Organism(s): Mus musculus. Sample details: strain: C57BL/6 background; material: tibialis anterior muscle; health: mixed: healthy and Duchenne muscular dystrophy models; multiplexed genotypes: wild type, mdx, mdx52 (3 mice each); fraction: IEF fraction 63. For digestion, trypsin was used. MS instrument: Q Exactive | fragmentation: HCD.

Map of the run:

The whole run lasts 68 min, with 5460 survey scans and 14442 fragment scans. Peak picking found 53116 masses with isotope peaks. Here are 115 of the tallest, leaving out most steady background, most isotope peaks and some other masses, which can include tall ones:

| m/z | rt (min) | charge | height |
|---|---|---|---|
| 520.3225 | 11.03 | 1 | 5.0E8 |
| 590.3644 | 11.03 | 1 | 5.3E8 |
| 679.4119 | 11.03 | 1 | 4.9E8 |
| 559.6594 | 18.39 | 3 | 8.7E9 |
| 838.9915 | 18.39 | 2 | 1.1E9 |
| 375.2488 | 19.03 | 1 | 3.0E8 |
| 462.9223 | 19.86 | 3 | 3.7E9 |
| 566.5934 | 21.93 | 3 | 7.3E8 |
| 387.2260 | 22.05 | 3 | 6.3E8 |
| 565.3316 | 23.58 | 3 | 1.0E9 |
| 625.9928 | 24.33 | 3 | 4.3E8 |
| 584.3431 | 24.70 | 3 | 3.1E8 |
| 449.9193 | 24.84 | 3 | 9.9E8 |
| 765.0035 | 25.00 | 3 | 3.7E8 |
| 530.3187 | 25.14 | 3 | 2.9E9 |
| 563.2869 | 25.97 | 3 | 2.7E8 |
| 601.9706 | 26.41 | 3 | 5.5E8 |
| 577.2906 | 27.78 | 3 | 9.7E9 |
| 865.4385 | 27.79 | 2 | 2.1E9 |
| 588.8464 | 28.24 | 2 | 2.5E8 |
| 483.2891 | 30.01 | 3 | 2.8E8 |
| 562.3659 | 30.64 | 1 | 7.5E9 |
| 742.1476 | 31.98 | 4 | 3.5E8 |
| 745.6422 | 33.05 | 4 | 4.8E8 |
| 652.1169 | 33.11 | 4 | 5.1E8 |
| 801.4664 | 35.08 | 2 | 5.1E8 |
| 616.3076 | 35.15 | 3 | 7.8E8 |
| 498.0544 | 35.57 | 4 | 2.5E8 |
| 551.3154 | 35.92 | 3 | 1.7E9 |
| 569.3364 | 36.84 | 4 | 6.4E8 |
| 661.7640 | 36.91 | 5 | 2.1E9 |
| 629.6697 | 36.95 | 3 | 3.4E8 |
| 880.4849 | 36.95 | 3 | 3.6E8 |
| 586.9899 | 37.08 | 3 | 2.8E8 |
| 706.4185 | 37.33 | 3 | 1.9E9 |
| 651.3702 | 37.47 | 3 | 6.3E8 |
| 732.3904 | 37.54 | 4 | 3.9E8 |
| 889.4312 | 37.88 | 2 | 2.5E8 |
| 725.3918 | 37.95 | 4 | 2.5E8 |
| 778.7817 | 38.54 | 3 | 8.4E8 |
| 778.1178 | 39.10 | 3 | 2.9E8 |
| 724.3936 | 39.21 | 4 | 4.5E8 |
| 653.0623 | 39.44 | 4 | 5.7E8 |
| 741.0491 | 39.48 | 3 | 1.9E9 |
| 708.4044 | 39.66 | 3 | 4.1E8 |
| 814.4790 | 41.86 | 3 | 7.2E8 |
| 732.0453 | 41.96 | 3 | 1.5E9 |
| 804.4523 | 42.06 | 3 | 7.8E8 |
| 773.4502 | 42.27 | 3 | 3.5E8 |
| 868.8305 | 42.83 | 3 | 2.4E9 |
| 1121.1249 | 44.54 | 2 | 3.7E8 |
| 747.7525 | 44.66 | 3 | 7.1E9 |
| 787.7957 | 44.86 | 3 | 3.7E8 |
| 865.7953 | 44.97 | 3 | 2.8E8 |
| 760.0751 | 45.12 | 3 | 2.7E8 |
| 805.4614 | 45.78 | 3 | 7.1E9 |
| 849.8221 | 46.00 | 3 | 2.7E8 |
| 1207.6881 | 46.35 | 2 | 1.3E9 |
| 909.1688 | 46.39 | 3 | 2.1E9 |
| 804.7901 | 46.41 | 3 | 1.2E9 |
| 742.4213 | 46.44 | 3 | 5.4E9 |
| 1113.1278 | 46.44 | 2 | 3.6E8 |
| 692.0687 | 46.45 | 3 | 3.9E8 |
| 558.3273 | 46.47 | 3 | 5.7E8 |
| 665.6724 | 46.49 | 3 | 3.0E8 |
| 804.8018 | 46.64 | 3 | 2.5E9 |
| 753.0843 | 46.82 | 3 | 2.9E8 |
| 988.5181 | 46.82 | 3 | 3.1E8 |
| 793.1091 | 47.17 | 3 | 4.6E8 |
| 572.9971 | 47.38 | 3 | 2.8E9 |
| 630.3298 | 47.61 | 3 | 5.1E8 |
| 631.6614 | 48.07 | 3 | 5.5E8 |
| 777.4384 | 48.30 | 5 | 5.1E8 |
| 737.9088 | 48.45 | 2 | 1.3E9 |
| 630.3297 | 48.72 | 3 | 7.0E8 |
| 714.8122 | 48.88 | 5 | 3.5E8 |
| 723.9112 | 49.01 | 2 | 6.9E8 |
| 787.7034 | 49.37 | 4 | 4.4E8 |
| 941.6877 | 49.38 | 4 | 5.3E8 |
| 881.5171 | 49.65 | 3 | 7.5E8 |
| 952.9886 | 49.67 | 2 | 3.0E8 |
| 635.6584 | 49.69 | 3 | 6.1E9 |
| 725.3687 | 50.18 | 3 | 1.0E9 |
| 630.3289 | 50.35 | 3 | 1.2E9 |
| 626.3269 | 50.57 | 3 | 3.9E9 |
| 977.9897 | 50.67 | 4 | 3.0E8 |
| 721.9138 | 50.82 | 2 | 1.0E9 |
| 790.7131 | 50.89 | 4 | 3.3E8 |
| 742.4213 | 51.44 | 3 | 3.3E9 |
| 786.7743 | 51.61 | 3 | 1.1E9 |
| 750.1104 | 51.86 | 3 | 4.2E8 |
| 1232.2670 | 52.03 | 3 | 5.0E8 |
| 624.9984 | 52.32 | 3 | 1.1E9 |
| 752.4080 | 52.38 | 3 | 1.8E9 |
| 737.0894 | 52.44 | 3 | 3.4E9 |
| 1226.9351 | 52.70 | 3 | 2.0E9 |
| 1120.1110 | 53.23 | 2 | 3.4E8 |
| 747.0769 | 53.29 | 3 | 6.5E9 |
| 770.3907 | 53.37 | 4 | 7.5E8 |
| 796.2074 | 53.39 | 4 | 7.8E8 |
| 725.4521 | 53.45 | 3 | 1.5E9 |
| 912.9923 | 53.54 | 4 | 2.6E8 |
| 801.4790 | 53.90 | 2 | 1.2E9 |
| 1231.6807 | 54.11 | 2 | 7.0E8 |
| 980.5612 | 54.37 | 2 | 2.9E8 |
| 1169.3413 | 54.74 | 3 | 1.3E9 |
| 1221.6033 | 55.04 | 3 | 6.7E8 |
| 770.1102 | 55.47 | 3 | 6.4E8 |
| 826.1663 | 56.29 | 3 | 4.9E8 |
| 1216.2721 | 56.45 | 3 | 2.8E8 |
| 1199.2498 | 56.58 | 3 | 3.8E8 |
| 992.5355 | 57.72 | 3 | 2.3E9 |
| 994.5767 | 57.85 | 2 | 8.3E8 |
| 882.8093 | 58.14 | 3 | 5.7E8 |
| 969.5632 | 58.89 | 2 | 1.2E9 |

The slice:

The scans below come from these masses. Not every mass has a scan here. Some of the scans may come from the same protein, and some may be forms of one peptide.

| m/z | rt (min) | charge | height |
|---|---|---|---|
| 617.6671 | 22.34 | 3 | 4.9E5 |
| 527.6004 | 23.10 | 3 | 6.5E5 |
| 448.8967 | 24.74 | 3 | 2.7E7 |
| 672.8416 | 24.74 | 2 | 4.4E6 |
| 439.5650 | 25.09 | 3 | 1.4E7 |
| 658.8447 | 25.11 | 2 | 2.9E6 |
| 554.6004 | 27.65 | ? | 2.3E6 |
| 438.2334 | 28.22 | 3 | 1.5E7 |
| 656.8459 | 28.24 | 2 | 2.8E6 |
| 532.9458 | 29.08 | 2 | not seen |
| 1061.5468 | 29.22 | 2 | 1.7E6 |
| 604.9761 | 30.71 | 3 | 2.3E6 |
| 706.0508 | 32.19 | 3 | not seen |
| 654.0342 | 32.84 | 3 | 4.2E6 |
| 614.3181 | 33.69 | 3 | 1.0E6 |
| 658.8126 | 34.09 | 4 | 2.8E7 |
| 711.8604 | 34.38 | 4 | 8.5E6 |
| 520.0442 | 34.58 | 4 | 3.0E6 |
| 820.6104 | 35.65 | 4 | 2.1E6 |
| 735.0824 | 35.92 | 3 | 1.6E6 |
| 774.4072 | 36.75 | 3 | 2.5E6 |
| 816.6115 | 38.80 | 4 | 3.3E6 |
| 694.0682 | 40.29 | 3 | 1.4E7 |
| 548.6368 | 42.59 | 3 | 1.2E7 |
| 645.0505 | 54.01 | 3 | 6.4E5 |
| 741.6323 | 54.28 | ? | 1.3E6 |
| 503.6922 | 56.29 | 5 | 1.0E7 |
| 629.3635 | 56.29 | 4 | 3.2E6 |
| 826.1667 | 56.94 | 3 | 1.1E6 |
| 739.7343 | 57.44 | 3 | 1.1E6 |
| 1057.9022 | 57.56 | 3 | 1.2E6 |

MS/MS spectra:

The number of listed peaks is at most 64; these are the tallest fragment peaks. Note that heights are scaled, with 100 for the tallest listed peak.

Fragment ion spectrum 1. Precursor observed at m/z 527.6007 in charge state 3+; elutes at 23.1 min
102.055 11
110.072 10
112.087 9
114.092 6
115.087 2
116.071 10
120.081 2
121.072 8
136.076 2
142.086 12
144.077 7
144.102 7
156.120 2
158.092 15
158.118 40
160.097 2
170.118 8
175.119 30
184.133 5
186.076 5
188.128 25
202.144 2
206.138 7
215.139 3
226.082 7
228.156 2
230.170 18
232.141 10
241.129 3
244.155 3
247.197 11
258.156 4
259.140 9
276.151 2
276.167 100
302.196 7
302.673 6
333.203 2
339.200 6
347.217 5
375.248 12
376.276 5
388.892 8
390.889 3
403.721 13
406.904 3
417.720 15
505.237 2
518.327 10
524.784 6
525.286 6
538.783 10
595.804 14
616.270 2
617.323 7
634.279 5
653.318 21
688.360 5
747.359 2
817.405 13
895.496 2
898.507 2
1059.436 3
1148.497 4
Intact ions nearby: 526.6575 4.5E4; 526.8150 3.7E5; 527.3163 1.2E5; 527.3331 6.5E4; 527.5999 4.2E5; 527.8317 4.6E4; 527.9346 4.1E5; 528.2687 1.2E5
Best match: (tmt)-W(diox)RTEIENDTR
Certainty: good
From: Ubiquitin carboxyl-terminal hydrolase 25 (Usp25, P57080)
Peak annotations: 276.17 y2+; 175.12 y1+; 653.32 b8++; 230.17 cleaved tag; 417.72 b4++; 158.09 y1-NH3+; 595.80 b7++; 817.41 b4-NH3+; 102.06 E immonium; 538.78 b6++; 112.09 R-NH3 immonium; 259.14 y2-NH3+; 302.67 b2++; 634.28 y5+; 688.36 b3-NH3+; 258.16 y2-H2O+; 616.27 y5-H2O+; 747.36 y6+; 505.24 y4+

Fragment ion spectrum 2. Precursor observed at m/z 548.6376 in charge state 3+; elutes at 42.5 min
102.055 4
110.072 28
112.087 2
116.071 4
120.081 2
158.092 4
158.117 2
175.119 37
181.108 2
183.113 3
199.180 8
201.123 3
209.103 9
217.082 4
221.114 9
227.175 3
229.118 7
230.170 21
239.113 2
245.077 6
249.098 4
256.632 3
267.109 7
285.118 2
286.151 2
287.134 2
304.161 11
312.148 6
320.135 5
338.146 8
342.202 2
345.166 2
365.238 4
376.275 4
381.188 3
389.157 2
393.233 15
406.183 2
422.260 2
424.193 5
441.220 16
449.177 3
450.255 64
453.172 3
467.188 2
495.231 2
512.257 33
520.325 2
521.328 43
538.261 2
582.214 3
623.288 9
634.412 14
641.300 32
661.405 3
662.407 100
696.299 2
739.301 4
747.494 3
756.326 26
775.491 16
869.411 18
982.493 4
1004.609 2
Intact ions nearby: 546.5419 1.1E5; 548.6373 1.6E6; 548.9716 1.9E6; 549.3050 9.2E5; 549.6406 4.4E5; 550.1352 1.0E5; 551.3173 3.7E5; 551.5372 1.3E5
Best match: (tmt)-YGVIILDEAHER
Certainty: firm
From: ATP-dependent RNA helicase DHX15 (Dhx15, O35286)
Peak annotations: 662.41 b4+; 450.26 b2+; 521.33 a3+; 175.12 y1+; 512.26 y4+; 641.30 y5+; 110.07 H immonium; 756.33 y6+; 230.17 cleaved tag; 869.41 y7+; 441.22 y3+; 775.49 b5+; 393.23 b1+; 634.41 a4+; 304.16 y2+; 221.11 y3++; 209.10 internal AH; 623.29 y5-H2O+; 199.18 internal II-CO; 338.15 internal EAH; 229.12 internal LD; 267.11 internal HE; 312.15 y5-H2O++; 245.08 internal DE; 320.14 internal EAH-H2O; 424.19 y3-NH3+; 102.06 E immonium; 365.24 a1+; 249.10 internal HE-H2O; 982.49 y8+; 158.09 y1-NH3+; 739.30 y6-NH3+; 217.08 internal DE-CO; 201.12 internal LD-CO; 453.17 internal DEAH; 227.18 internal II; 747.49 a5+; 256.63 y4++; 342.20 internal ILD; 239.11 internal HE-CO; 422.26 a2+; 287.13 y2-NH3+; 286.15 y2-H2O+; 112.09 R-NH3 immonium; 467.19 internal EAHE; 495.23 y4-NH3+; 181.11 internal AH-CO

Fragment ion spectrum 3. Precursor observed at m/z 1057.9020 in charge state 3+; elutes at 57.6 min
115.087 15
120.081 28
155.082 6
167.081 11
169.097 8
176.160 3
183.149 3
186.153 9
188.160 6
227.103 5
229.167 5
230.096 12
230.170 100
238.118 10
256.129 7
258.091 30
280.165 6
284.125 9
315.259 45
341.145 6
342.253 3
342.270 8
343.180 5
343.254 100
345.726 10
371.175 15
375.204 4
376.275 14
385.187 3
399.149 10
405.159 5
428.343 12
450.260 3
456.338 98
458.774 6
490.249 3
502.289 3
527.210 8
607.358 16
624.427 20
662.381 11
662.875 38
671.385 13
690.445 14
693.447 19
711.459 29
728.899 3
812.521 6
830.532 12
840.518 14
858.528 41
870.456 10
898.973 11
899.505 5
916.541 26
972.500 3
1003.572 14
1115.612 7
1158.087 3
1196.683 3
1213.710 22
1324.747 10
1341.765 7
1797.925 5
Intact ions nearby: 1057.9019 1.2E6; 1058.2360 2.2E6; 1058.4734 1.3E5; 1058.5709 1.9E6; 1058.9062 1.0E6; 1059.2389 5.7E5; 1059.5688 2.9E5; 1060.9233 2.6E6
Best match: (tmt)-LLPASFPC(cam)IFGPGEDQPLSPEASRK(tmt)
Certainty: firm
From: 5-oxoprolinase (Oplah, Q8K010)
Peak annotations: 230.17 cleaved tag; 343.25 b1+; 456.34 b2+; 315.26 a1+; 858.53 b6+; 662.88 y10-NH3++; 258.09 internal PC(cam); 711.46 b5+; 120.08 F immonium; 916.54 y6+; 1213.71 y9+; 624.43 b4+; 693.45 b5-H2O+; 607.36 y9++; 371.18 internal PC(cam)I; 1003.57 y7+; 376.28 y1+; 840.52 b6-H2O+; 690.45 y4+; 671.39 y10++; 830.53 a6+; 428.34 a2+; 230.10 internal PC(cam)-CO; 898.97 y15++; 662.38 y10-H2O++; 345.73 y4++; 870.46 y14++; 1324.75 y10-NH3+; 399.15 internal PGED; 238.12 internal PAS-H2O; 284.13 internal PGE; 527.21 internal PGEDQ; 169.10 internal PA; 1341.77 y10+; 256.13 internal PAS; 1115.61 b8+; 155.08 internal GP; 458.77 y6++; 341.15 internal DQP; 899.51 y6-NH3+; 405.16 internal FPC(cam); 227.10 internal PE; 728.90 y11++; 1196.68 y9-NH3+; 450.26 y6-NH3++; 972.50 y16++; 502.29 y7++

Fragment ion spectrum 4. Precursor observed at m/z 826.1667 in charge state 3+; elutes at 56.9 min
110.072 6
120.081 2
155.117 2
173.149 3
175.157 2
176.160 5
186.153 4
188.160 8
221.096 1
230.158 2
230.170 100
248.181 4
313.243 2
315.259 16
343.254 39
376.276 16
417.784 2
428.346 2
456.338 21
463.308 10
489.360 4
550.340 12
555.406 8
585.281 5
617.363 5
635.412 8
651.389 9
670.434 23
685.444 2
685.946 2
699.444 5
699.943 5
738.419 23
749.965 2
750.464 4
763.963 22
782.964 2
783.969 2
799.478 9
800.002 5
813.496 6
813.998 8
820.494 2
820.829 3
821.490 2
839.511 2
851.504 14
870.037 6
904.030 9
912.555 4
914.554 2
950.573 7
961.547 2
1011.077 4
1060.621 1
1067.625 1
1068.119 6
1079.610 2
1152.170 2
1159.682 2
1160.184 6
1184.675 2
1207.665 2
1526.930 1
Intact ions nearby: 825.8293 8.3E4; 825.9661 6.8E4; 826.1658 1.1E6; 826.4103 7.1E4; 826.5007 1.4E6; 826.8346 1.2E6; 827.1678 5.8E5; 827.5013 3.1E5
Best match: (tmt)-IIVDELK(tmt)QEVISTSSK(tmt)
Certainty: firm
From: Small ribosomal subunit protein RACK1 (Rack1, P68040)
Peak annotations: 230.17 cleaved tag; 343.25 b1+; 670.43 b4+; 738.42 y5+; 763.96 b9++; 456.34 b2+; 376.28 y1+; 315.26 a1+; 851.50 y6+; 550.34 y3+; 463.31 y2+; 904.03 y12++; 799.48 b5+; 651.39 y4+; 635.41 b7++; 814.00 b10++ M+1; 555.41 b3+; 950.57 y7+; 813.50 b10++; 870.04 b11++; 699.94 b8++ M+1; 699.44 b8++; 1011.08 y14++; 912.56 b6+; 820.83 p-NH3+++ M+1; 1079.61 y8+; 961.55 y13++; 1207.67 y9+; 428.35 a2+; 839.51 y11++; 782.96 y10++; 820.49 p-NH3+++; 1067.63 y15++; 1526.93 b9+

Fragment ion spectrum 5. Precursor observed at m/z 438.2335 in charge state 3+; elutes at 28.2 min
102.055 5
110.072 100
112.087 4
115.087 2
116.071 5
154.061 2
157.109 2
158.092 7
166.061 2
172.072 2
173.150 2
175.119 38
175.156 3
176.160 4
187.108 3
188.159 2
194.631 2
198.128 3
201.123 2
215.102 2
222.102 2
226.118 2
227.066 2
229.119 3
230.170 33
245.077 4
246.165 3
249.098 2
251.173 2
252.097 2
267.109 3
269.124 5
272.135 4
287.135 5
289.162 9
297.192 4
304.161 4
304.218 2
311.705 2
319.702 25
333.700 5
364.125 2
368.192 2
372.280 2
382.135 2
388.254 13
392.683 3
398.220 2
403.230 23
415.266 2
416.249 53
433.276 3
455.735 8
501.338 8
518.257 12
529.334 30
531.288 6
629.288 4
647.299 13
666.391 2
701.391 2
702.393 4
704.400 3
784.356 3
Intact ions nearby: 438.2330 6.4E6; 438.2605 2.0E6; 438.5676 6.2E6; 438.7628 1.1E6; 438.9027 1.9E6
Best match: (tmt)-WIHEDVER
Certainty: firm
From: Calumenin (Calu, O35887)
Peak annotations: 110.07 H immonium; 416.25 b1+; 175.12 y1+; 230.17 cleaved tag; 529.33 b2+; 403.23 y3+; 647.30 y5+; 388.25 a1+; 518.26 y4+; 455.74 b5++; 501.34 a2+; 158.09 y1-NH3+; 333.70 b3++; 102.06 E immonium; 287.14 y2-NH3+; 112.09 R-NH3 immonium; 304.16 y2+; 629.29 y5-H2O+; 245.08 internal ED; 187.11 internal DV-CO; 784.36 y6+; 229.12 internal VE; 392.68 y6++; 267.11 internal HE; 227.07 internal ED-H2O; 382.14 internal HED; 249.10 internal HE-H2O; 666.39 b3+; 201.12 internal VE-CO; 398.22 b4++; 215.10 internal DV; 157.11 y1-H2O+; 364.13 internal HED-H2O

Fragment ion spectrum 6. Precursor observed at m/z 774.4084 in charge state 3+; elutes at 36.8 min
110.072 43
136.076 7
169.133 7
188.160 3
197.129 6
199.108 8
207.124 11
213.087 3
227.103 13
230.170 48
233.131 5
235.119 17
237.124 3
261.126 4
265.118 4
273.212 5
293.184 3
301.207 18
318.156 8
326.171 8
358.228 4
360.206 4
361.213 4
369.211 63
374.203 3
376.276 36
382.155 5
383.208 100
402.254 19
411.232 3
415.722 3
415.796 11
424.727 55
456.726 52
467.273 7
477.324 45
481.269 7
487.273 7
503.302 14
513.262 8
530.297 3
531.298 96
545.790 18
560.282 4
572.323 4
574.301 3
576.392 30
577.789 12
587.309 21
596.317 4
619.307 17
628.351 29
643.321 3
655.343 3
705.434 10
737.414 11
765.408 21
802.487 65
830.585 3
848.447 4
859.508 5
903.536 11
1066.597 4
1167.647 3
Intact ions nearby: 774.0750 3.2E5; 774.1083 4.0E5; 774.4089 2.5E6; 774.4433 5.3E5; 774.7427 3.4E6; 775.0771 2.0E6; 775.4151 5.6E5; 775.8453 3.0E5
Best match: (tmt)-ATEPHM(ox)LETYTPEVTK(tmt)
Certainty: firm
From: Exportin-7 (Xpo7, Q9EPK7)
Peak annotations: 383.21 b5++; 531.30 b3+; 802.49 y5+; 456.73 b6++; 230.17 cleaved tag; 477.32 y2+; 110.07 H immonium; 376.28 y1+; 576.39 y3+; 628.35 b4+; 765.41 b5+; 402.25 b2+; 301.21 b1+; 619.31 b9-H2O++; 235.12 internal PH; 503.30 a3+; 227.10 internal EP; 577.79 b8++; 903.54 y6+; 737.41 a5+; 207.12 internal PH-CO; 705.43 y4+; 326.17 internal PEV; 513.26 b7++; 199.11 internal TP; 136.08 Y immonium; 382.16 internal PHM(ox); 273.21 a1+; 233.13 internal M(ox)L-CO; 848.45 b6-CH4SO+; 261.13 internal M(ox)L; 1066.60 y7+; 265.12 internal TY; 1167.65 y8+; 374.20 b5-H2O++; 237.12 internal TY-CO

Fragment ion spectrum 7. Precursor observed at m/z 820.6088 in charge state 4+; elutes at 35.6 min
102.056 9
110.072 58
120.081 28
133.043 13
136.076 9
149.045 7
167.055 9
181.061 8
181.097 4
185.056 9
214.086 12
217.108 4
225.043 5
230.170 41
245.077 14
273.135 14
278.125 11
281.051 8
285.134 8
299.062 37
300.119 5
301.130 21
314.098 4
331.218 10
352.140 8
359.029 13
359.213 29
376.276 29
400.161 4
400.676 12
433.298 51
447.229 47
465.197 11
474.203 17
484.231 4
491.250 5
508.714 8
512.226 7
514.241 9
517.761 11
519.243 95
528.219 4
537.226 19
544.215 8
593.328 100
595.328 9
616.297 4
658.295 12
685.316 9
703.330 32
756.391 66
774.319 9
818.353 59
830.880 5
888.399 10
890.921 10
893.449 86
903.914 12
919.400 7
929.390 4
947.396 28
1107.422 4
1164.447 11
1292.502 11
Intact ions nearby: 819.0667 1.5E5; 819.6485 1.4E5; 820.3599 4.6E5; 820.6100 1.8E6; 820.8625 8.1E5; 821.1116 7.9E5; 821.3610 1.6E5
Best match: (tmt)-EC(cam)PSDEC(cam)GAGVFM(ox)GSHFDRHYC(cam)GK(tmt) as its M+2 isotope
Certainty: good
From: Ubiquitin-ribosomal protein eS31 fusion protein (Rps27a, P62983)
Peak annotations: 593.33 y3+; 519.24 b2+; 893.45 y5+; 756.39 y4+; 818.35 b5+; 110.07 H immonium; 433.30 y2+; 447.23 y5++; 230.17 cleaved tag; 703.33 b4+; 359.21 b1+; 376.28 y1+; 120.08 F immonium; 947.40 b6+; 301.13 internal HY; 245.08 internal DE; 273.14 internal HY-CO; 133.04 C(cam) immonium; 1292.50 b10+; 1164.45 b8+; 331.22 a1+; 136.08 Y immonium; 102.06 E immonium; 685.32 b4-H2O+; 285.13 internal HF; 919.40 a6+; 491.25 a2+; 300.12 internal PSD; 1107.42 b7+; 400.16 internal HFD; 616.30 b3+; 929.39 b6-H2O+

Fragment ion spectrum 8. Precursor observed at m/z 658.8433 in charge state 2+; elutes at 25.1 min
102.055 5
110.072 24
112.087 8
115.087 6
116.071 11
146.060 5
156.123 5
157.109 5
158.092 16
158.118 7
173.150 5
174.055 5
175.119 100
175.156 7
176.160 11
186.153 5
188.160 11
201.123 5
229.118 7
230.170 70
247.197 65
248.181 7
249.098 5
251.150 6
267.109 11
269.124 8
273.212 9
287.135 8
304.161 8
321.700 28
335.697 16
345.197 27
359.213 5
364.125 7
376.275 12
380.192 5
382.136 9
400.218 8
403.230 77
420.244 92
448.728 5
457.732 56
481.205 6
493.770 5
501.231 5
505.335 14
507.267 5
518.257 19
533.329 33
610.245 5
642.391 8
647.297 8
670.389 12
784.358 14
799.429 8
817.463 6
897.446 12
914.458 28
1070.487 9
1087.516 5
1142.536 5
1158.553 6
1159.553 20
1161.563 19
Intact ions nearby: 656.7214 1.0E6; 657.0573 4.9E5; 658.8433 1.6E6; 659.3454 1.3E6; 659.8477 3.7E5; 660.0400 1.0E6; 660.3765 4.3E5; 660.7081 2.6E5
Against scan 5, this peptide measures about 3.99 Da heavier. Recurring here: scan 5's y1+, y2+, y3+, y4+, y5+ and y6+. Shifted by that mass, divided by the ion's charge: scan 5's b1+ to 420.24, b2+ to 533.33, b3+ to 670.39, b4++ to 400.22, b5++ to 457.73.
Best match: (tmt)-W(kyn)IHEDVER
Certainty: good
From: Calumenin (Calu, O35887)
Peak annotations: 175.12 y1+; 420.24 b1+; 403.23 y3+; 230.17 cleaved tag; 457.73 b5++; 533.33 b2+; 914.46 b5+; 110.07 H immonium; 518.26 y4+; 158.09 y1-NH3+; 505.34 a2+; 784.36 y6+; 897.45 y7+; 670.39 b3+; 267.11 internal HE; 382.14 internal HED; 400.22 b4++; 287.14 y2-NH3+; 304.16 y2+; 642.39 a3+; 799.43 b4+; 647.30 y5+; 112.09 R-NH3 immonium; 364.13 internal HED-H2O; 229.12 internal VE; 481.21 internal HEDV; 251.15 internal IH; 102.06 E immonium; 448.73 b5-H2O++; 507.27 b6++; 157.11 y1-H2O+; 201.12 internal VE-CO; 380.19 internal IHE; 249.10 internal HE-H2O; 501.23 y4-NH3+

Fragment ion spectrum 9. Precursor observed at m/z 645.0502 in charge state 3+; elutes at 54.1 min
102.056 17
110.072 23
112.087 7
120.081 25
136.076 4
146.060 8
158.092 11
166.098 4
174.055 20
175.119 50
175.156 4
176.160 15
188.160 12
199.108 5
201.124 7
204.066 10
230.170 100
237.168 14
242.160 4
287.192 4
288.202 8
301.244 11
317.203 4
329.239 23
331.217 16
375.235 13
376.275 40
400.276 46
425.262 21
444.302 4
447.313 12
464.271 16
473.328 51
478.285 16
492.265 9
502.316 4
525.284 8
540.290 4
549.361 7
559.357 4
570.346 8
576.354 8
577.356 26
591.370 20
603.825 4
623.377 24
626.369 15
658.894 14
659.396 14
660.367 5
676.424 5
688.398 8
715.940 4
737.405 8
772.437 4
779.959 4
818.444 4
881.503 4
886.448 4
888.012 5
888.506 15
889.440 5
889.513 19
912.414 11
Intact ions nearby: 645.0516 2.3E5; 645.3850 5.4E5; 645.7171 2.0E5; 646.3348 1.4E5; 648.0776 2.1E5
Best match: (tmt)-TLSDK(tmt)LEALESLR
Certainty: firm
From: Rootletin (Crocc, Q8CJ40)
Peak annotations: 230.17 cleaved tag; 175.12 y1+; 623.38 b7++; 102.06 E immonium; 331.22 b1+; 659.40 b8++ M+1; 658.89 b8++; 375.24 y3+; 158.09 y1-NH3+; 288.20 y2+; 688.40 y6+; 112.09 R-NH3 immonium; 779.96 b10++; 444.30 b2+; 502.32 b5++

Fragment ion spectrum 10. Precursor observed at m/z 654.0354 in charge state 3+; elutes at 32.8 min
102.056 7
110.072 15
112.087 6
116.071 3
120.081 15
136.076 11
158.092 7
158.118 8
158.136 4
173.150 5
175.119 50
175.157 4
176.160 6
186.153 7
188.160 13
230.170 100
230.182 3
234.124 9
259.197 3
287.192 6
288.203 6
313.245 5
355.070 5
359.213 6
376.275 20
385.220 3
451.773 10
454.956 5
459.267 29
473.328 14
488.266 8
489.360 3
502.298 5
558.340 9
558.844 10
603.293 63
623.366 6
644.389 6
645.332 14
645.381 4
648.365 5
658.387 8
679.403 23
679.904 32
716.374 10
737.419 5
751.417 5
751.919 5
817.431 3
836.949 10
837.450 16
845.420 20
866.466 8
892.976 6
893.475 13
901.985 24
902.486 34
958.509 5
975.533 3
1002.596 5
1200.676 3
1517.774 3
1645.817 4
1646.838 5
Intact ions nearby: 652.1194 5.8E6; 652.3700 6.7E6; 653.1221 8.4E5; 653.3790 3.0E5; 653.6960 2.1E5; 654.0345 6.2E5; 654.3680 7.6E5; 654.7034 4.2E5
Best match: (tmt)-GSNDLEIK(tmt)GEGNIR
Certainty: firm
From: Collagen alpha-2(V) chain (Col5a2, Q3U962)
Peak annotations: 230.17 cleaved tag; 603.29 b4+; 175.12 y1+; 679.90 y10++ M+1; 459.27 y4+; 679.40 y10++; 845.42 b6+; 837.45 y13++; 645.33 y6+; 716.37 b5+; 558.84 y8++ M+1; 836.95 b12++; 558.34 y8++; 488.27 b3+; 658.39 b8++; 158.09 y1-NH3+; 102.06 E immonium; 287.19 b1+; 112.09 R-NH3 immonium; 288.20 y2+; 751.92 b10++ M+1; 751.42 b10++; 1002.60 y7+; 958.51 b7+; 259.20 a1+; 817.43 a6+; 385.22 y3-NH3+

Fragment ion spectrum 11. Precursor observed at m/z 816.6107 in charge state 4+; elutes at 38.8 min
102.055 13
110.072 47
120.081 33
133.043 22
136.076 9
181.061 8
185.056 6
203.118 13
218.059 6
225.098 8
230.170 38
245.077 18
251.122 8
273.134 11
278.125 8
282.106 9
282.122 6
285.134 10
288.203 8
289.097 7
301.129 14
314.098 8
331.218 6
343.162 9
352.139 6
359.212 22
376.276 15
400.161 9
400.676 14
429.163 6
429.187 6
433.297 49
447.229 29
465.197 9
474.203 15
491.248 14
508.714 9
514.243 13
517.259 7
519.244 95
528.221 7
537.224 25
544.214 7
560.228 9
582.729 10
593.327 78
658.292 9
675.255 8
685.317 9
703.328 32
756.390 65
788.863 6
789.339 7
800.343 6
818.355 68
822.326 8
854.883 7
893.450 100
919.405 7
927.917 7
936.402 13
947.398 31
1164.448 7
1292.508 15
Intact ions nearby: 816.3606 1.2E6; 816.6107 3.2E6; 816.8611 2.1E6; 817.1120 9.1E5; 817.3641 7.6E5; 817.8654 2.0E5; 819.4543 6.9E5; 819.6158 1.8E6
Best match: (tmt)-EC(cam)PSDEC(cam)GAGVFMGSHFDRHYC(cam)GK(tmt) as its M+2 isotope
Certainty: good
From: Ubiquitin-ribosomal protein eS31 fusion protein (Rps27a, P62983)
Peak annotations: 893.45 y5+; 519.24 b2+; 593.33 y3+; 818.36 b5+; 756.39 y4+; 433.30 y2+; 110.07 H immonium; 230.17 cleaved tag; 120.08 F immonium; 703.33 b4+; 947.40 b6+; 447.23 y5++; 133.04 C(cam) immonium; 359.21 b1+; 245.08 internal DE; 376.28 y1+; 1292.51 b10+; 491.25 a2+; 301.13 internal HY; 102.06 E immonium; 273.13 internal HY-CO; 285.13 internal HF; 685.32 b4-H2O+; 136.08 Y immonium; 400.16 internal HFD; 225.10 internal SH; 1164.45 b8+; 289.10 internal C(cam)GA; 919.41 a6+; 800.34 b5-H2O+; 331.22 a1+; 429.16 internal PSDE; 429.19 internal GSHF; 218.06 internal C(cam)G

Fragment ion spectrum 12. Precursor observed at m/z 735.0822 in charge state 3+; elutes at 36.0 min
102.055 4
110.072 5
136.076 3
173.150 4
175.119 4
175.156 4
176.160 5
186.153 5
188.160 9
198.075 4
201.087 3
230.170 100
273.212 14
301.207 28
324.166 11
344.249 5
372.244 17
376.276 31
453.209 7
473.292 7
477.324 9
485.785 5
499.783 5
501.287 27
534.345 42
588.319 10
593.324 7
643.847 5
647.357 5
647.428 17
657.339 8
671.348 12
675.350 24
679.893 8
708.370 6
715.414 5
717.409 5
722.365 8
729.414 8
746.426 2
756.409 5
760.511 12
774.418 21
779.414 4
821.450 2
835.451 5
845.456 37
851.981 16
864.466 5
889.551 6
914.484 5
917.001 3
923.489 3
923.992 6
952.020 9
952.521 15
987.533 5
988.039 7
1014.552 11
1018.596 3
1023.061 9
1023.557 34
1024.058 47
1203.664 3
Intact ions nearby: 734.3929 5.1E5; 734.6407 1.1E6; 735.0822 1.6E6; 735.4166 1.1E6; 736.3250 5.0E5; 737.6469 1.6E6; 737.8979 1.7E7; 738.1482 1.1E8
Best match: (tmt)-AAESSVAPSREELLGTK(tmt)
Certainty: firm
From: Small ribosomal subunit protein mS35 (Mrps35, Q8BJZ4)
Peak annotations: 230.17 cleaved tag; 534.35 y3+; 845.46 b7+; 376.28 y1+; 301.21 b1+; 501.29 b3+; 675.35 b5+; 774.42 b6+; 372.24 b2+; 647.43 y4+; 851.98 y14++; 952.52 y16++ M+1; 273.21 a1+; 760.51 y5+; 588.32 b4+; 477.32 y2+; 952.02 y16++; 657.34 b5-H2O+; 722.37 b12++; 679.89 y10++; 593.32 b10++; 473.29 a3+; 889.55 y6+; 647.36 a5+; 715.41 y11++; 344.25 a2+; 756.41 b6-H2O+; 914.48 b16++; 835.45 b14++; 102.06 E immonium; 1018.60 y7+; 201.09 internal AE; 746.43 a6+

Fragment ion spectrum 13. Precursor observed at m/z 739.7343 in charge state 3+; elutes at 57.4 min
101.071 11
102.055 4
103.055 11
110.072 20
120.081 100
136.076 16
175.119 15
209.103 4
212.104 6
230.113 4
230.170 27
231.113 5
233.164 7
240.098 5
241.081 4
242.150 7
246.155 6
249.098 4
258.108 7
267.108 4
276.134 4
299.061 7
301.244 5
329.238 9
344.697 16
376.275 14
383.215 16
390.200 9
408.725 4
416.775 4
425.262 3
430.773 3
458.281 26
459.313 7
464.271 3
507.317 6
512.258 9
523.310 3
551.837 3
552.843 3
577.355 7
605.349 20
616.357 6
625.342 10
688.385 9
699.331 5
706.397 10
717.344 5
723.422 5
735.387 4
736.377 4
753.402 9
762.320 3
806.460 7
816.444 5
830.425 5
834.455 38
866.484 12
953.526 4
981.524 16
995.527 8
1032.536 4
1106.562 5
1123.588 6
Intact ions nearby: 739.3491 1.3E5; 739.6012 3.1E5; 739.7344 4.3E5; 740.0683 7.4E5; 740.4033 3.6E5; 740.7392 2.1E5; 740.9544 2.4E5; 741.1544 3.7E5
Best match: (tmt)-VEFTQFLQELQLEHAR
Certainty: firm
From: Electrogenic aspartate/glutamate antiporter SLC25A12, mitochondrial (Slc25a12, Q8BH59)
Peak annotations: 120.08 F immonium; 834.46 b5+; 230.17 cleaved tag; 458.28 b2+; 110.07 H immonium; 605.35 b3+; 383.22 y3+; 981.52 b6+; 175.12 y1+; 866.48 y7+; 101.07 Q immonium; 706.40 b4+; 625.34 y5+; 753.40 y6+; 688.39 b4-H2O+; 329.24 b1+; 512.26 y4+; 995.53 y8+; 577.36 a3+; 258.11 internal QE; 806.46 a5+; 242.15 internal LQ; 1123.59 y9+; 246.16 y2+; 212.10 internal TQ-H2O; 816.44 b5-H2O+; 1106.56 y9-NH3+; 301.24 a1+; 240.10 internal QE-H2O; 209.10 internal HA; 267.11 internal EH; 102.06 E immonium; 230.11 internal TQ; 735.39 y6-H2O+; 249.10 internal EH-H2O; 276.13 internal QF; 736.38 y6-NH3+; 953.53 a6+

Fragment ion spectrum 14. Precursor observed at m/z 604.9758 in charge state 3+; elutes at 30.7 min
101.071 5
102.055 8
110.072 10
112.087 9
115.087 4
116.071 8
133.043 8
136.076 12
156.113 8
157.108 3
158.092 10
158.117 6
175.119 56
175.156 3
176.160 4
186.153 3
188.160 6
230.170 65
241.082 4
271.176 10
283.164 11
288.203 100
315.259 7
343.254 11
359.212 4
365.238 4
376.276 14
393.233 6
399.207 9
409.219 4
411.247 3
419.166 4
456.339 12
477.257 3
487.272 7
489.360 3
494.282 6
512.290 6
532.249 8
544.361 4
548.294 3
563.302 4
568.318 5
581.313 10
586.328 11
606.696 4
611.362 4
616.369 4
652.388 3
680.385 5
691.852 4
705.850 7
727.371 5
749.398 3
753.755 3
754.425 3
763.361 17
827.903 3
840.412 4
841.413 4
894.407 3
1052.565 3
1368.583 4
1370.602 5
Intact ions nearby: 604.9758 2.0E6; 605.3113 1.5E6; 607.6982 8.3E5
Best match: (tmt)-YTSVC(cam)VGREEDIR
Certainty: firm
From: Rieske domain-containing protein (Rfesd, Q8K2P6)
Peak annotations: 288.20 y2+; 230.17 cleaved tag; 175.12 y1+; 763.36 b11++; 136.08 Y immonium; 271.18 y2-NH3+; 581.31 b3+; 158.09 y1-NH3+; 112.09 R-NH3 immonium; 102.06 E immonium; 133.04 C(cam) immonium; 705.85 b10++; 393.23 b1+; 494.28 b2+; 680.39 b4+; 841.41 b5+ M+1; 840.41 b5+; 365.24 a1+; 563.30 b3-H2O+; 157.11 y1-H2O+; 652.39 a4+

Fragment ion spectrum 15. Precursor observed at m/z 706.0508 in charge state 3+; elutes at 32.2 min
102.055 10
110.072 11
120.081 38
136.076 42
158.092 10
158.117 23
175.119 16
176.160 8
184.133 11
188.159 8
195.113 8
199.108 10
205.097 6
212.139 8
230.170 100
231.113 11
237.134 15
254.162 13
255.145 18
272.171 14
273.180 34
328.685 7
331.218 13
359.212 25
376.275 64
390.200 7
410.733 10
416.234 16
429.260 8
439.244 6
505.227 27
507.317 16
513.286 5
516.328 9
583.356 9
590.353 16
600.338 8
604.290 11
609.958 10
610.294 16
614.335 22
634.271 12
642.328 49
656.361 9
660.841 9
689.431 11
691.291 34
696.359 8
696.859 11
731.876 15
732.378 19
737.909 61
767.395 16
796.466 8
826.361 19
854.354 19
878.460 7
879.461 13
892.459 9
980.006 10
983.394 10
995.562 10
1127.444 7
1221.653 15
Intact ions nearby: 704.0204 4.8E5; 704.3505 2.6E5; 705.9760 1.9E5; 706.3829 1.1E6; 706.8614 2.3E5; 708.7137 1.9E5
Best match: (tmt)-EGPEPRPEGAAAAAPTLPR
Certainty: firm
From: Krueppel-like factor 13 (Klf13, Q9JJZ6)
Peak annotations: 230.17 cleaved tag; 737.91 y15++; 642.33 b4+; 359.21 b1+; 614.34 a4+; 732.38 b13++ M+1; 255.15 y2-NH3+; 175.12 y1+; 416.23 b2+; 767.40 b14++; 1221.65 y13+; 731.88 b13++; 272.17 y2+; 254.16 y2-H2O+; 331.22 a1+; 879.46 y18++; 696.86 b12++ M+1; 995.56 y11+; 102.06 E immonium; 158.09 y1-NH3+; 583.36 y5+; 660.84 b11++; 696.36 b12++; 796.47 y8+; 878.46 b6-NH3+; 439.24 b6-H2O++; 513.29 b3+

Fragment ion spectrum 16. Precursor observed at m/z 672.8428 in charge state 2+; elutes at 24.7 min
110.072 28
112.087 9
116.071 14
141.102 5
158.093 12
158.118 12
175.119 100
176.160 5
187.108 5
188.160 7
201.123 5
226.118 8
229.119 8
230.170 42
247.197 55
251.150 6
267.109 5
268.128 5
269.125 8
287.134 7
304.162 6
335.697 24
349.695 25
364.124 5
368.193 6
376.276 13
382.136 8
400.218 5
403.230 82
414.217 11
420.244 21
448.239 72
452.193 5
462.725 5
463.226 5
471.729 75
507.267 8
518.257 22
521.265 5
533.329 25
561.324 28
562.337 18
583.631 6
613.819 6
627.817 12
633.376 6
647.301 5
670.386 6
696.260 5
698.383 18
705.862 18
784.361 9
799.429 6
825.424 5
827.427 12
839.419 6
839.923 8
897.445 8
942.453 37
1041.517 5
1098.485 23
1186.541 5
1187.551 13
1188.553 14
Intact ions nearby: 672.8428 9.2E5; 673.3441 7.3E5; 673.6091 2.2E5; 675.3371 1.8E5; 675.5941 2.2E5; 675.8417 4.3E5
Against scan 5, the neutral mass is about 31.99 Da heavier. The peaks in common include that scan's y1+, y2+, y3+, y4+, y5+ and y6+. Shifted by that mass, divided by the ion's charge: that scan's b1+ to 448.24, b2+ to 561.32, b3+ to 698.38, b4++ to 414.22, b5++ to 471.73.
Best match: (tmt)-W(diox)IHEDVER
Certainty: good
From: Calumenin (Calu, O35887)
Peak annotations: 175.12 y1+; 403.23 y3+; 471.73 b5++; 448.24 b1+; 230.17 cleaved tag; 942.45 b5+; 110.07 H immonium; 561.32 b2+; 533.33 a2+; 518.26 y4+; 420.24 a1+; 698.38 b3+; 827.43 b4+; 158.09 y1-NH3+; 414.22 b4++; 112.09 R-NH3 immonium; 784.36 y6+; 382.14 internal HED; 229.12 internal VE; 897.45 y7+; 287.13 y2-NH3+; 670.39 a3+; 251.15 internal IH; 304.16 y2+; 799.43 a4+; 647.30 y5+; 364.12 internal HED-H2O; 267.11 internal HE; 463.23 b5-H2O++ M+1; 201.12 internal VE-CO; 1041.52 b6+; 462.73 b5-H2O++; 521.27 b6++

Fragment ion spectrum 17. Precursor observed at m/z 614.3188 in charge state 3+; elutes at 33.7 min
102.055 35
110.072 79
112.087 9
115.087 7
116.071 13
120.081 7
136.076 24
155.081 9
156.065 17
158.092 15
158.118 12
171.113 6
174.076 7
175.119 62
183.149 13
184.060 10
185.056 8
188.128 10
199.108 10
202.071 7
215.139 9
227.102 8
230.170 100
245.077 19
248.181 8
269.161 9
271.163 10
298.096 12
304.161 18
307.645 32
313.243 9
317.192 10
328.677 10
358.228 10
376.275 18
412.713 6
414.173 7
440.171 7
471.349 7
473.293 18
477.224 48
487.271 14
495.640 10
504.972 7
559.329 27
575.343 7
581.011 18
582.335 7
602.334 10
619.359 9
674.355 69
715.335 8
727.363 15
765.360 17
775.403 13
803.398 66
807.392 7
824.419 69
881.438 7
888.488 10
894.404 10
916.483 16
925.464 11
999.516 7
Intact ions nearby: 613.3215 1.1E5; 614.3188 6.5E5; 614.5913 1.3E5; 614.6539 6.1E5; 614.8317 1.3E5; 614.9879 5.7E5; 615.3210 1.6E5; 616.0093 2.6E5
Best match: (tmt)-TK(succ)DELTPLHC(cam)AAR
Certainty: good
From: Ankyrin-1 (Ank1, Q02357)
Peak annotations: 230.17 cleaved tag; 110.07 H immonium; 674.36 b3+; 824.42 y7+; 803.40 b4+; 175.12 y1+; 477.22 y4+; 102.06 E immonium; 307.65 y5++; 559.33 b2+; 245.08 internal DE; 916.48 b5+; 158.09 y1-NH3+; 727.36 y6+; 775.40 a4+; 298.10 internal HC(cam); 925.46 y8+; 199.11 internal TP; 888.49 a5+; 271.16 b2-H2O++; 317.19 y3+; 328.68 b3-H2O++; 215.14 internal LT; 112.09 R-NH3 immonium; 999.52 b6-H2O+; 440.17 internal HC(cam)AA; 807.39 y7-NH3+; 171.11 internal TP-CO; 412.71 y7++

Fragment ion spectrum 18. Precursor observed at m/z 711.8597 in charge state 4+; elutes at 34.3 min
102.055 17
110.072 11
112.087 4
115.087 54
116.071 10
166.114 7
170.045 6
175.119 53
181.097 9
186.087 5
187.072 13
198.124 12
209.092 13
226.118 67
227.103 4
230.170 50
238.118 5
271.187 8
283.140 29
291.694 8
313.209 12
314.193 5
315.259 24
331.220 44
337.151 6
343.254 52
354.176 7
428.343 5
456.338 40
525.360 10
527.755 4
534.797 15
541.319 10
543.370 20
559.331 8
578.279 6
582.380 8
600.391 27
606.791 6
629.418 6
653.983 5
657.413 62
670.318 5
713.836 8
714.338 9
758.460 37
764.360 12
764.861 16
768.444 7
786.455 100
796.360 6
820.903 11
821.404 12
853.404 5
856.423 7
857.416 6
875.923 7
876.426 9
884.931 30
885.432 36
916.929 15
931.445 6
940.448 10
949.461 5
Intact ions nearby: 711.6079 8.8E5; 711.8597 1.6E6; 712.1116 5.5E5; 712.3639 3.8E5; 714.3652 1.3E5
Best match: (tmt)-IISGGEPQGALTSTM(ox)THNEDLDRR as its M+1 isotope
Certainty: firm
From: Coiled-coil domain-containing protein 93 (Ccdc93, Q7TQK5)
Peak annotations: 786.46 b6+; 226.12 internal PQ; 657.41 b5+; 175.12 y1+; 343.25 b1+; 230.17 cleaved tag; 331.22 y2+; 456.34 b2+; 758.46 a6+; 885.43 y16-CH4SO++ M+1; 884.93 y16-CH4SO++; 283.14 internal PQG; 600.39 b4+; 315.26 a1+; 543.37 b3+; 102.06 E immonium; 764.86 y13-CH4SO++ M+1; 916.93 y16++; 187.07 internal GE; 209.09 internal EP-H2O; 313.21 y2-H2O+; 764.36 y13-CH4SO++; 198.12 internal PQ-CO; 110.07 H immonium; 541.32 y4-H2O+; 525.36 b3-H2O+; 559.33 y4+; 582.38 b4-H2O+; 354.18 internal PQGA; 768.44 b6-H2O+; 166.11 y2++; 629.42 a5+; 796.36 y13++; 578.28 y9++; 314.19 y2-NH3+; 186.09 internal QG; 428.34 a2+; 112.09 R-NH3 immonium; 527.76 y8++; 227.10 internal EP

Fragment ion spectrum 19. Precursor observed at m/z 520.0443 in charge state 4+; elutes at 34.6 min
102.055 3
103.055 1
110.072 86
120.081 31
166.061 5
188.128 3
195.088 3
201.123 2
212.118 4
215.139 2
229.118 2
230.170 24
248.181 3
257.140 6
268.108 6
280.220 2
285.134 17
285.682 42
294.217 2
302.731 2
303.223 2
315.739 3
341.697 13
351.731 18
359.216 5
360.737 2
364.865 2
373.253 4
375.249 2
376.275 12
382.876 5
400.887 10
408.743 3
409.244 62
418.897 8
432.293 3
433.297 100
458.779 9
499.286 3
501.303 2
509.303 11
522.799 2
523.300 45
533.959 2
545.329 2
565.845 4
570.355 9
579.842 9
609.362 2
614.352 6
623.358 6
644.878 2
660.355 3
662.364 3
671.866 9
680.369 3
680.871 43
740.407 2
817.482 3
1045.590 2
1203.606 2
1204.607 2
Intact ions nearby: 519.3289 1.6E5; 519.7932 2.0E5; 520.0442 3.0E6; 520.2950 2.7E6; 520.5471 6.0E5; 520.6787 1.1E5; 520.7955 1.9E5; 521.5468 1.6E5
Best match: (tmt)-K(tmt)DDVELSDFHGK(tmt)
Certainty: firm
From: Pyruvate dehydrogenase phosphatase regulatory subunit, mitochondrial (Pdpr, Q7TSQ8)
Peak annotations: 433.30 y2+; 110.07 H immonium; 409.24 b3++; 523.30 b5++; 680.87 b8++; 285.68 y3++; 120.08 F immonium; 230.17 cleaved tag; 351.73 b2++; 285.13 internal FH; 376.28 y1+; 458.78 b4++; 579.84 b6++; 570.36 y3+; 671.87 b8-H2O++; 257.14 internal FH-CO; 623.36 b7++; 614.35 b7-H2O++; 359.22 y4++; 195.09 internal HG; 817.48 b3+; 102.06 E immonium; 294.22 b1++; 1045.59 b5+; 201.12 internal LS; 229.12 internal VE

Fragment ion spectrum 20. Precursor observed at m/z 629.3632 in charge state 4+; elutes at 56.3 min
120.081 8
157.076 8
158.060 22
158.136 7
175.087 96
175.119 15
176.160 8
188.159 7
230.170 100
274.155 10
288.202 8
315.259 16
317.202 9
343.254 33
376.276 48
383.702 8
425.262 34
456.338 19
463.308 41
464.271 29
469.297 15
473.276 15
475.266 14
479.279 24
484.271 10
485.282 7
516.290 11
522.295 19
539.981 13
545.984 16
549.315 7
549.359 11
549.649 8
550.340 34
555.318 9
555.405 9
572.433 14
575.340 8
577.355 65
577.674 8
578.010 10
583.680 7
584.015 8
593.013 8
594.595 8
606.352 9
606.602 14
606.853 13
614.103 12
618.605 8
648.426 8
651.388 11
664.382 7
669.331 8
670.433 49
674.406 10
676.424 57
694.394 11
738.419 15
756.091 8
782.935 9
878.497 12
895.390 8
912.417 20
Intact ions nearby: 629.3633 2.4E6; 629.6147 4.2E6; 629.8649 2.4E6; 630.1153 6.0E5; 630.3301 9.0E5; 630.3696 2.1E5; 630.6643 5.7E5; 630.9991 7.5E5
Compared with scan 4, this peptide measures about 37.95 Da heavier. Shared peaks include that scan's b2+, b3+, b4+, y1+, y2+, y3+, y4+ and y5+. Shifted by that mass, divided by the ion's charge: that scan's b9++ to 782.94.
Best match: (tmt)-IIVDELK(tmt)QEVISTSSK(tmt), carrying a calcium ion in place of two protons (+37.947 Da) at an undetermined site
Certainty: good
From: Small ribosomal subunit protein RACK1 (Rack1, P68040)
Peak annotations: 230.17 cleaved tag; 670.43 b4+; 376.28 y1+; 463.31 y2+; 550.34 y3+; 343.25 b1+; 456.34 b2+; 315.26 a1+; 738.42 y5+; 651.39 y4+; 555.41 b3+; 782.94 b9++

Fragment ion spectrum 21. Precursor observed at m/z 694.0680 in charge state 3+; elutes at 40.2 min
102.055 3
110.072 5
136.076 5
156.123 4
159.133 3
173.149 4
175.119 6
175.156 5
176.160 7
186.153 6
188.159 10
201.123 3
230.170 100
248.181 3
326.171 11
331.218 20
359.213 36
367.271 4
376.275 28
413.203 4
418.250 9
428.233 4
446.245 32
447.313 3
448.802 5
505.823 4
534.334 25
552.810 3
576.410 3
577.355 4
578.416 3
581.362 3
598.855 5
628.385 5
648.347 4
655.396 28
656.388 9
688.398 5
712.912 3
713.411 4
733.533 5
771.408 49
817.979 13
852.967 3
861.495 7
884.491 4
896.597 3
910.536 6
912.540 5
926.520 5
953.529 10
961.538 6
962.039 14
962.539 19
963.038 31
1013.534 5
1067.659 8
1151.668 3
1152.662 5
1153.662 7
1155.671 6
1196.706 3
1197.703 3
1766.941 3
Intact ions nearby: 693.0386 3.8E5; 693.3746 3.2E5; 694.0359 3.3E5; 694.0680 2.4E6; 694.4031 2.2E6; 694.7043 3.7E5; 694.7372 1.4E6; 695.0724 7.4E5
Best match: (tmt)-ESPLDLEGNYK(tmt)K(tmt)
Certainty: firm
From: Schwannomin interacting protein 1 (Schip1, S4R1J0)
Peak annotations: 230.17 cleaved tag; 771.41 b5+; 359.21 b1+; 446.25 b2+; 655.40 y7++; 376.28 y1+; 534.33 y5++; 331.22 a1+; 817.98 y10++; 326.17 internal PLD; 418.25 a2+; 656.39 b4+; 1067.66 y5+; 861.50 y11++; 448.80 y3++; 598.86 y6++; 136.08 Y immonium; 733.53 y2+; 1013.53 b7+; 688.40 p-NH3+++; 628.39 a4+; 884.49 b6+; 505.82 y4++; 413.20 internal SPLD; 713.41 y8++ M+1; 428.23 b2-H2O+; 367.27 y2++; 852.97 b11++; 896.60 y3+; 712.91 y8++; 1197.70 y6+ M+1; 102.06 E immonium; 1196.71 y6+

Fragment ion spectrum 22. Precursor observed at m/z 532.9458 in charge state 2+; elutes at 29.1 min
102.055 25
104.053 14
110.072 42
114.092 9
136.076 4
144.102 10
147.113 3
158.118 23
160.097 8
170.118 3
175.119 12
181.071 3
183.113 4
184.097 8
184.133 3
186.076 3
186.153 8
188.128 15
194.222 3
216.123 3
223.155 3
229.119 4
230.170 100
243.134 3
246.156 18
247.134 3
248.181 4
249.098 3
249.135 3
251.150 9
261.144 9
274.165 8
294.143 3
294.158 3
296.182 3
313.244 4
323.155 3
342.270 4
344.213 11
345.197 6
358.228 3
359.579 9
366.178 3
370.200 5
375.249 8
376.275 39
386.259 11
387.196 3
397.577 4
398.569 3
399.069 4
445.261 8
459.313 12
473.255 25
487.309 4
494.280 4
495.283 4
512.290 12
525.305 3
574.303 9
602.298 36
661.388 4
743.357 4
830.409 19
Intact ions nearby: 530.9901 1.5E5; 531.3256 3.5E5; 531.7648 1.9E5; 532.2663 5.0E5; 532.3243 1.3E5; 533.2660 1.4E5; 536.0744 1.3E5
Best match: no reliable match

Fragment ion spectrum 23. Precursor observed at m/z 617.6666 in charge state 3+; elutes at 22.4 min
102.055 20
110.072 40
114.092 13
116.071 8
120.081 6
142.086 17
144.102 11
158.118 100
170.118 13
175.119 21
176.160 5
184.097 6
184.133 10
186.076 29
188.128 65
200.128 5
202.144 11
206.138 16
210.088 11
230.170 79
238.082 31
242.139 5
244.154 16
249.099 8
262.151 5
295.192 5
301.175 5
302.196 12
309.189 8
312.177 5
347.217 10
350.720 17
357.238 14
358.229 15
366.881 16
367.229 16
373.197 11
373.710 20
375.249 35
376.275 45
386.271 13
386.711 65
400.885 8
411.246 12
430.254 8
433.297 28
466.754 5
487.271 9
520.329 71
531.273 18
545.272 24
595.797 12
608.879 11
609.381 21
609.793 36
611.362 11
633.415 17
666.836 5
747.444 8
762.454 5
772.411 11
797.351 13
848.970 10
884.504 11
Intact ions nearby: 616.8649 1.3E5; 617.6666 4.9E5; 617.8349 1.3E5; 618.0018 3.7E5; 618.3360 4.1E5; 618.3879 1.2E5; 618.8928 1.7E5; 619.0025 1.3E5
Best match: (tmt)-RPSSDSTEELSGK(tmt)
Certainty: firm
From: MICAL-like protein 2 (Micall2, Q3TN34)
Peak annotations: 230.17 cleaved tag; 520.33 y3+; 386.71 b5++; 376.28 y1+; 609.79 b9++; 433.30 y2+; 545.27 b8++; 102.06 E immonium; 633.42 y4+; 386.27 b1+; 772.41 b5+; 762.45 y5+

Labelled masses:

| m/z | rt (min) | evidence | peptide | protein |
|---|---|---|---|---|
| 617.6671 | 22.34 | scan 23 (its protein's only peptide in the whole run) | (tmt)-RPSSDSTEELSGK(tmt) | Micall2 (rests on one peptide) |
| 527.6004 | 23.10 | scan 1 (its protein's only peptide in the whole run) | (tmt)-W(diox)RTEIENDTR | Usp25 (rests on one peptide) |
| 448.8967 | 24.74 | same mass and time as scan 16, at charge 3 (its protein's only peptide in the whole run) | (tmt)-W(diox)IHEDVER | Calu (rests on one peptide) |
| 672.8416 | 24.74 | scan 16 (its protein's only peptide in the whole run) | (tmt)-W(diox)IHEDVER | Calu (rests on one peptide) |
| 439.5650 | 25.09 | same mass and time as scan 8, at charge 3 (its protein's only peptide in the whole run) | (tmt)-W(kyn)IHEDVER | Calu (rests on one peptide) |
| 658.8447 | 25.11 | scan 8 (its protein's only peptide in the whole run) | (tmt)-W(kyn)IHEDVER | Calu (rests on one peptide) |
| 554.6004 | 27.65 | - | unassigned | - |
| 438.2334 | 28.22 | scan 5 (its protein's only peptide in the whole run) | (tmt)-WIHEDVER | Calu (rests on one peptide) |
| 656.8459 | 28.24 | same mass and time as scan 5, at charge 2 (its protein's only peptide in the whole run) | (tmt)-WIHEDVER | Calu (rests on one peptide) |
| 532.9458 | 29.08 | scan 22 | unassigned | - |
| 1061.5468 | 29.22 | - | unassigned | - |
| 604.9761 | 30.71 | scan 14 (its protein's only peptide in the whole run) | (tmt)-YTSVC(cam)VGREEDIR | Rfesd (rests on one peptide) |
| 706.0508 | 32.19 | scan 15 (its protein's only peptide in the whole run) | (tmt)-EGPEPRPEGAAAAAPTLPR | Klf13 (rests on one peptide) |
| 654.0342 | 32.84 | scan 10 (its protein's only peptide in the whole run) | (tmt)-GSNDLEIK(tmt)GEGNIR | Col5a2 (rests on one peptide) |
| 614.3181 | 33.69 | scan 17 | (tmt)-TK(succ)DELTPLHC(cam)AAR | Ank1 |
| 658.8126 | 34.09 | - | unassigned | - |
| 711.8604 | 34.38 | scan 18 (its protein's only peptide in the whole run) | (tmt)-IISGGEPQGALTSTM(ox)THNEDLDRR as its M+1 isotope | Ccdc93 (rests on one peptide) |
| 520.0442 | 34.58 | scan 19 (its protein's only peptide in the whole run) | (tmt)-K(tmt)DDVELSDFHGK(tmt) | Pdpr (rests on one peptide) |
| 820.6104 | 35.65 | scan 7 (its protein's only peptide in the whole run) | (tmt)-EC(cam)PSDEC(cam)GAGVFM(ox)GSHFDRHYC(cam)GK(tmt) as its M+2 isotope | Rps27a (rests on one peptide) |
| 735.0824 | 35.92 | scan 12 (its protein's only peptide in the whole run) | (tmt)-AAESSVAPSREELLGTK(tmt) | Mrps35 (rests on one peptide) |
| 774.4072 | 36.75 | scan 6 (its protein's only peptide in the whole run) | (tmt)-ATEPHM(ox)LETYTPEVTK(tmt) | Xpo7 (rests on one peptide) |
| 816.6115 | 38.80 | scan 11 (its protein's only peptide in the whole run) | (tmt)-EC(cam)PSDEC(cam)GAGVFMGSHFDRHYC(cam)GK(tmt) as its M+2 isotope | Rps27a (rests on one peptide) |
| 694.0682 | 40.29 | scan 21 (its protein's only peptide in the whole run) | (tmt)-ESPLDLEGNYK(tmt)K(tmt) | Schip1 (rests on one peptide) |
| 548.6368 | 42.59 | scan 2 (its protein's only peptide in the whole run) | (tmt)-YGVIILDEAHER | Dhx15 (rests on one peptide) |
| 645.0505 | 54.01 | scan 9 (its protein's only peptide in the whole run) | (tmt)-TLSDK(tmt)LEALESLR | Crocc (rests on one peptide) |
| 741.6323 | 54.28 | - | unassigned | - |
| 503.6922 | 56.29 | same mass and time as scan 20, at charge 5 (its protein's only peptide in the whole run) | (tmt)-IIVDELK(tmt)QEVISTSSK(tmt) with a calcium ion in place of two protons (+37.947 Da); the site is not settled | Rack1 (rests on one peptide) |
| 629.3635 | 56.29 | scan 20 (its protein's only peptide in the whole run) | (tmt)-IIVDELK(tmt)QEVISTSSK(tmt) + a calcium ion in place of two protons (+37.947 Da) (site open) | Rack1 (rests on one peptide) |
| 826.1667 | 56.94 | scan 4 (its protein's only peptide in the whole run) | (tmt)-IIVDELK(tmt)QEVISTSSK(tmt) | Rack1 (rests on one peptide) |
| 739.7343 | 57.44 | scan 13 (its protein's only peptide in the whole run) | (tmt)-VEFTQFLQELQLEHAR | Slc25a12 (rests on one peptide) |
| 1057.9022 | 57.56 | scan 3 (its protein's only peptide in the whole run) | (tmt)-LLPASFPC(cam)IFGPGEDQPLSPEASRK(tmt) | Oplah (rests on one peptide) |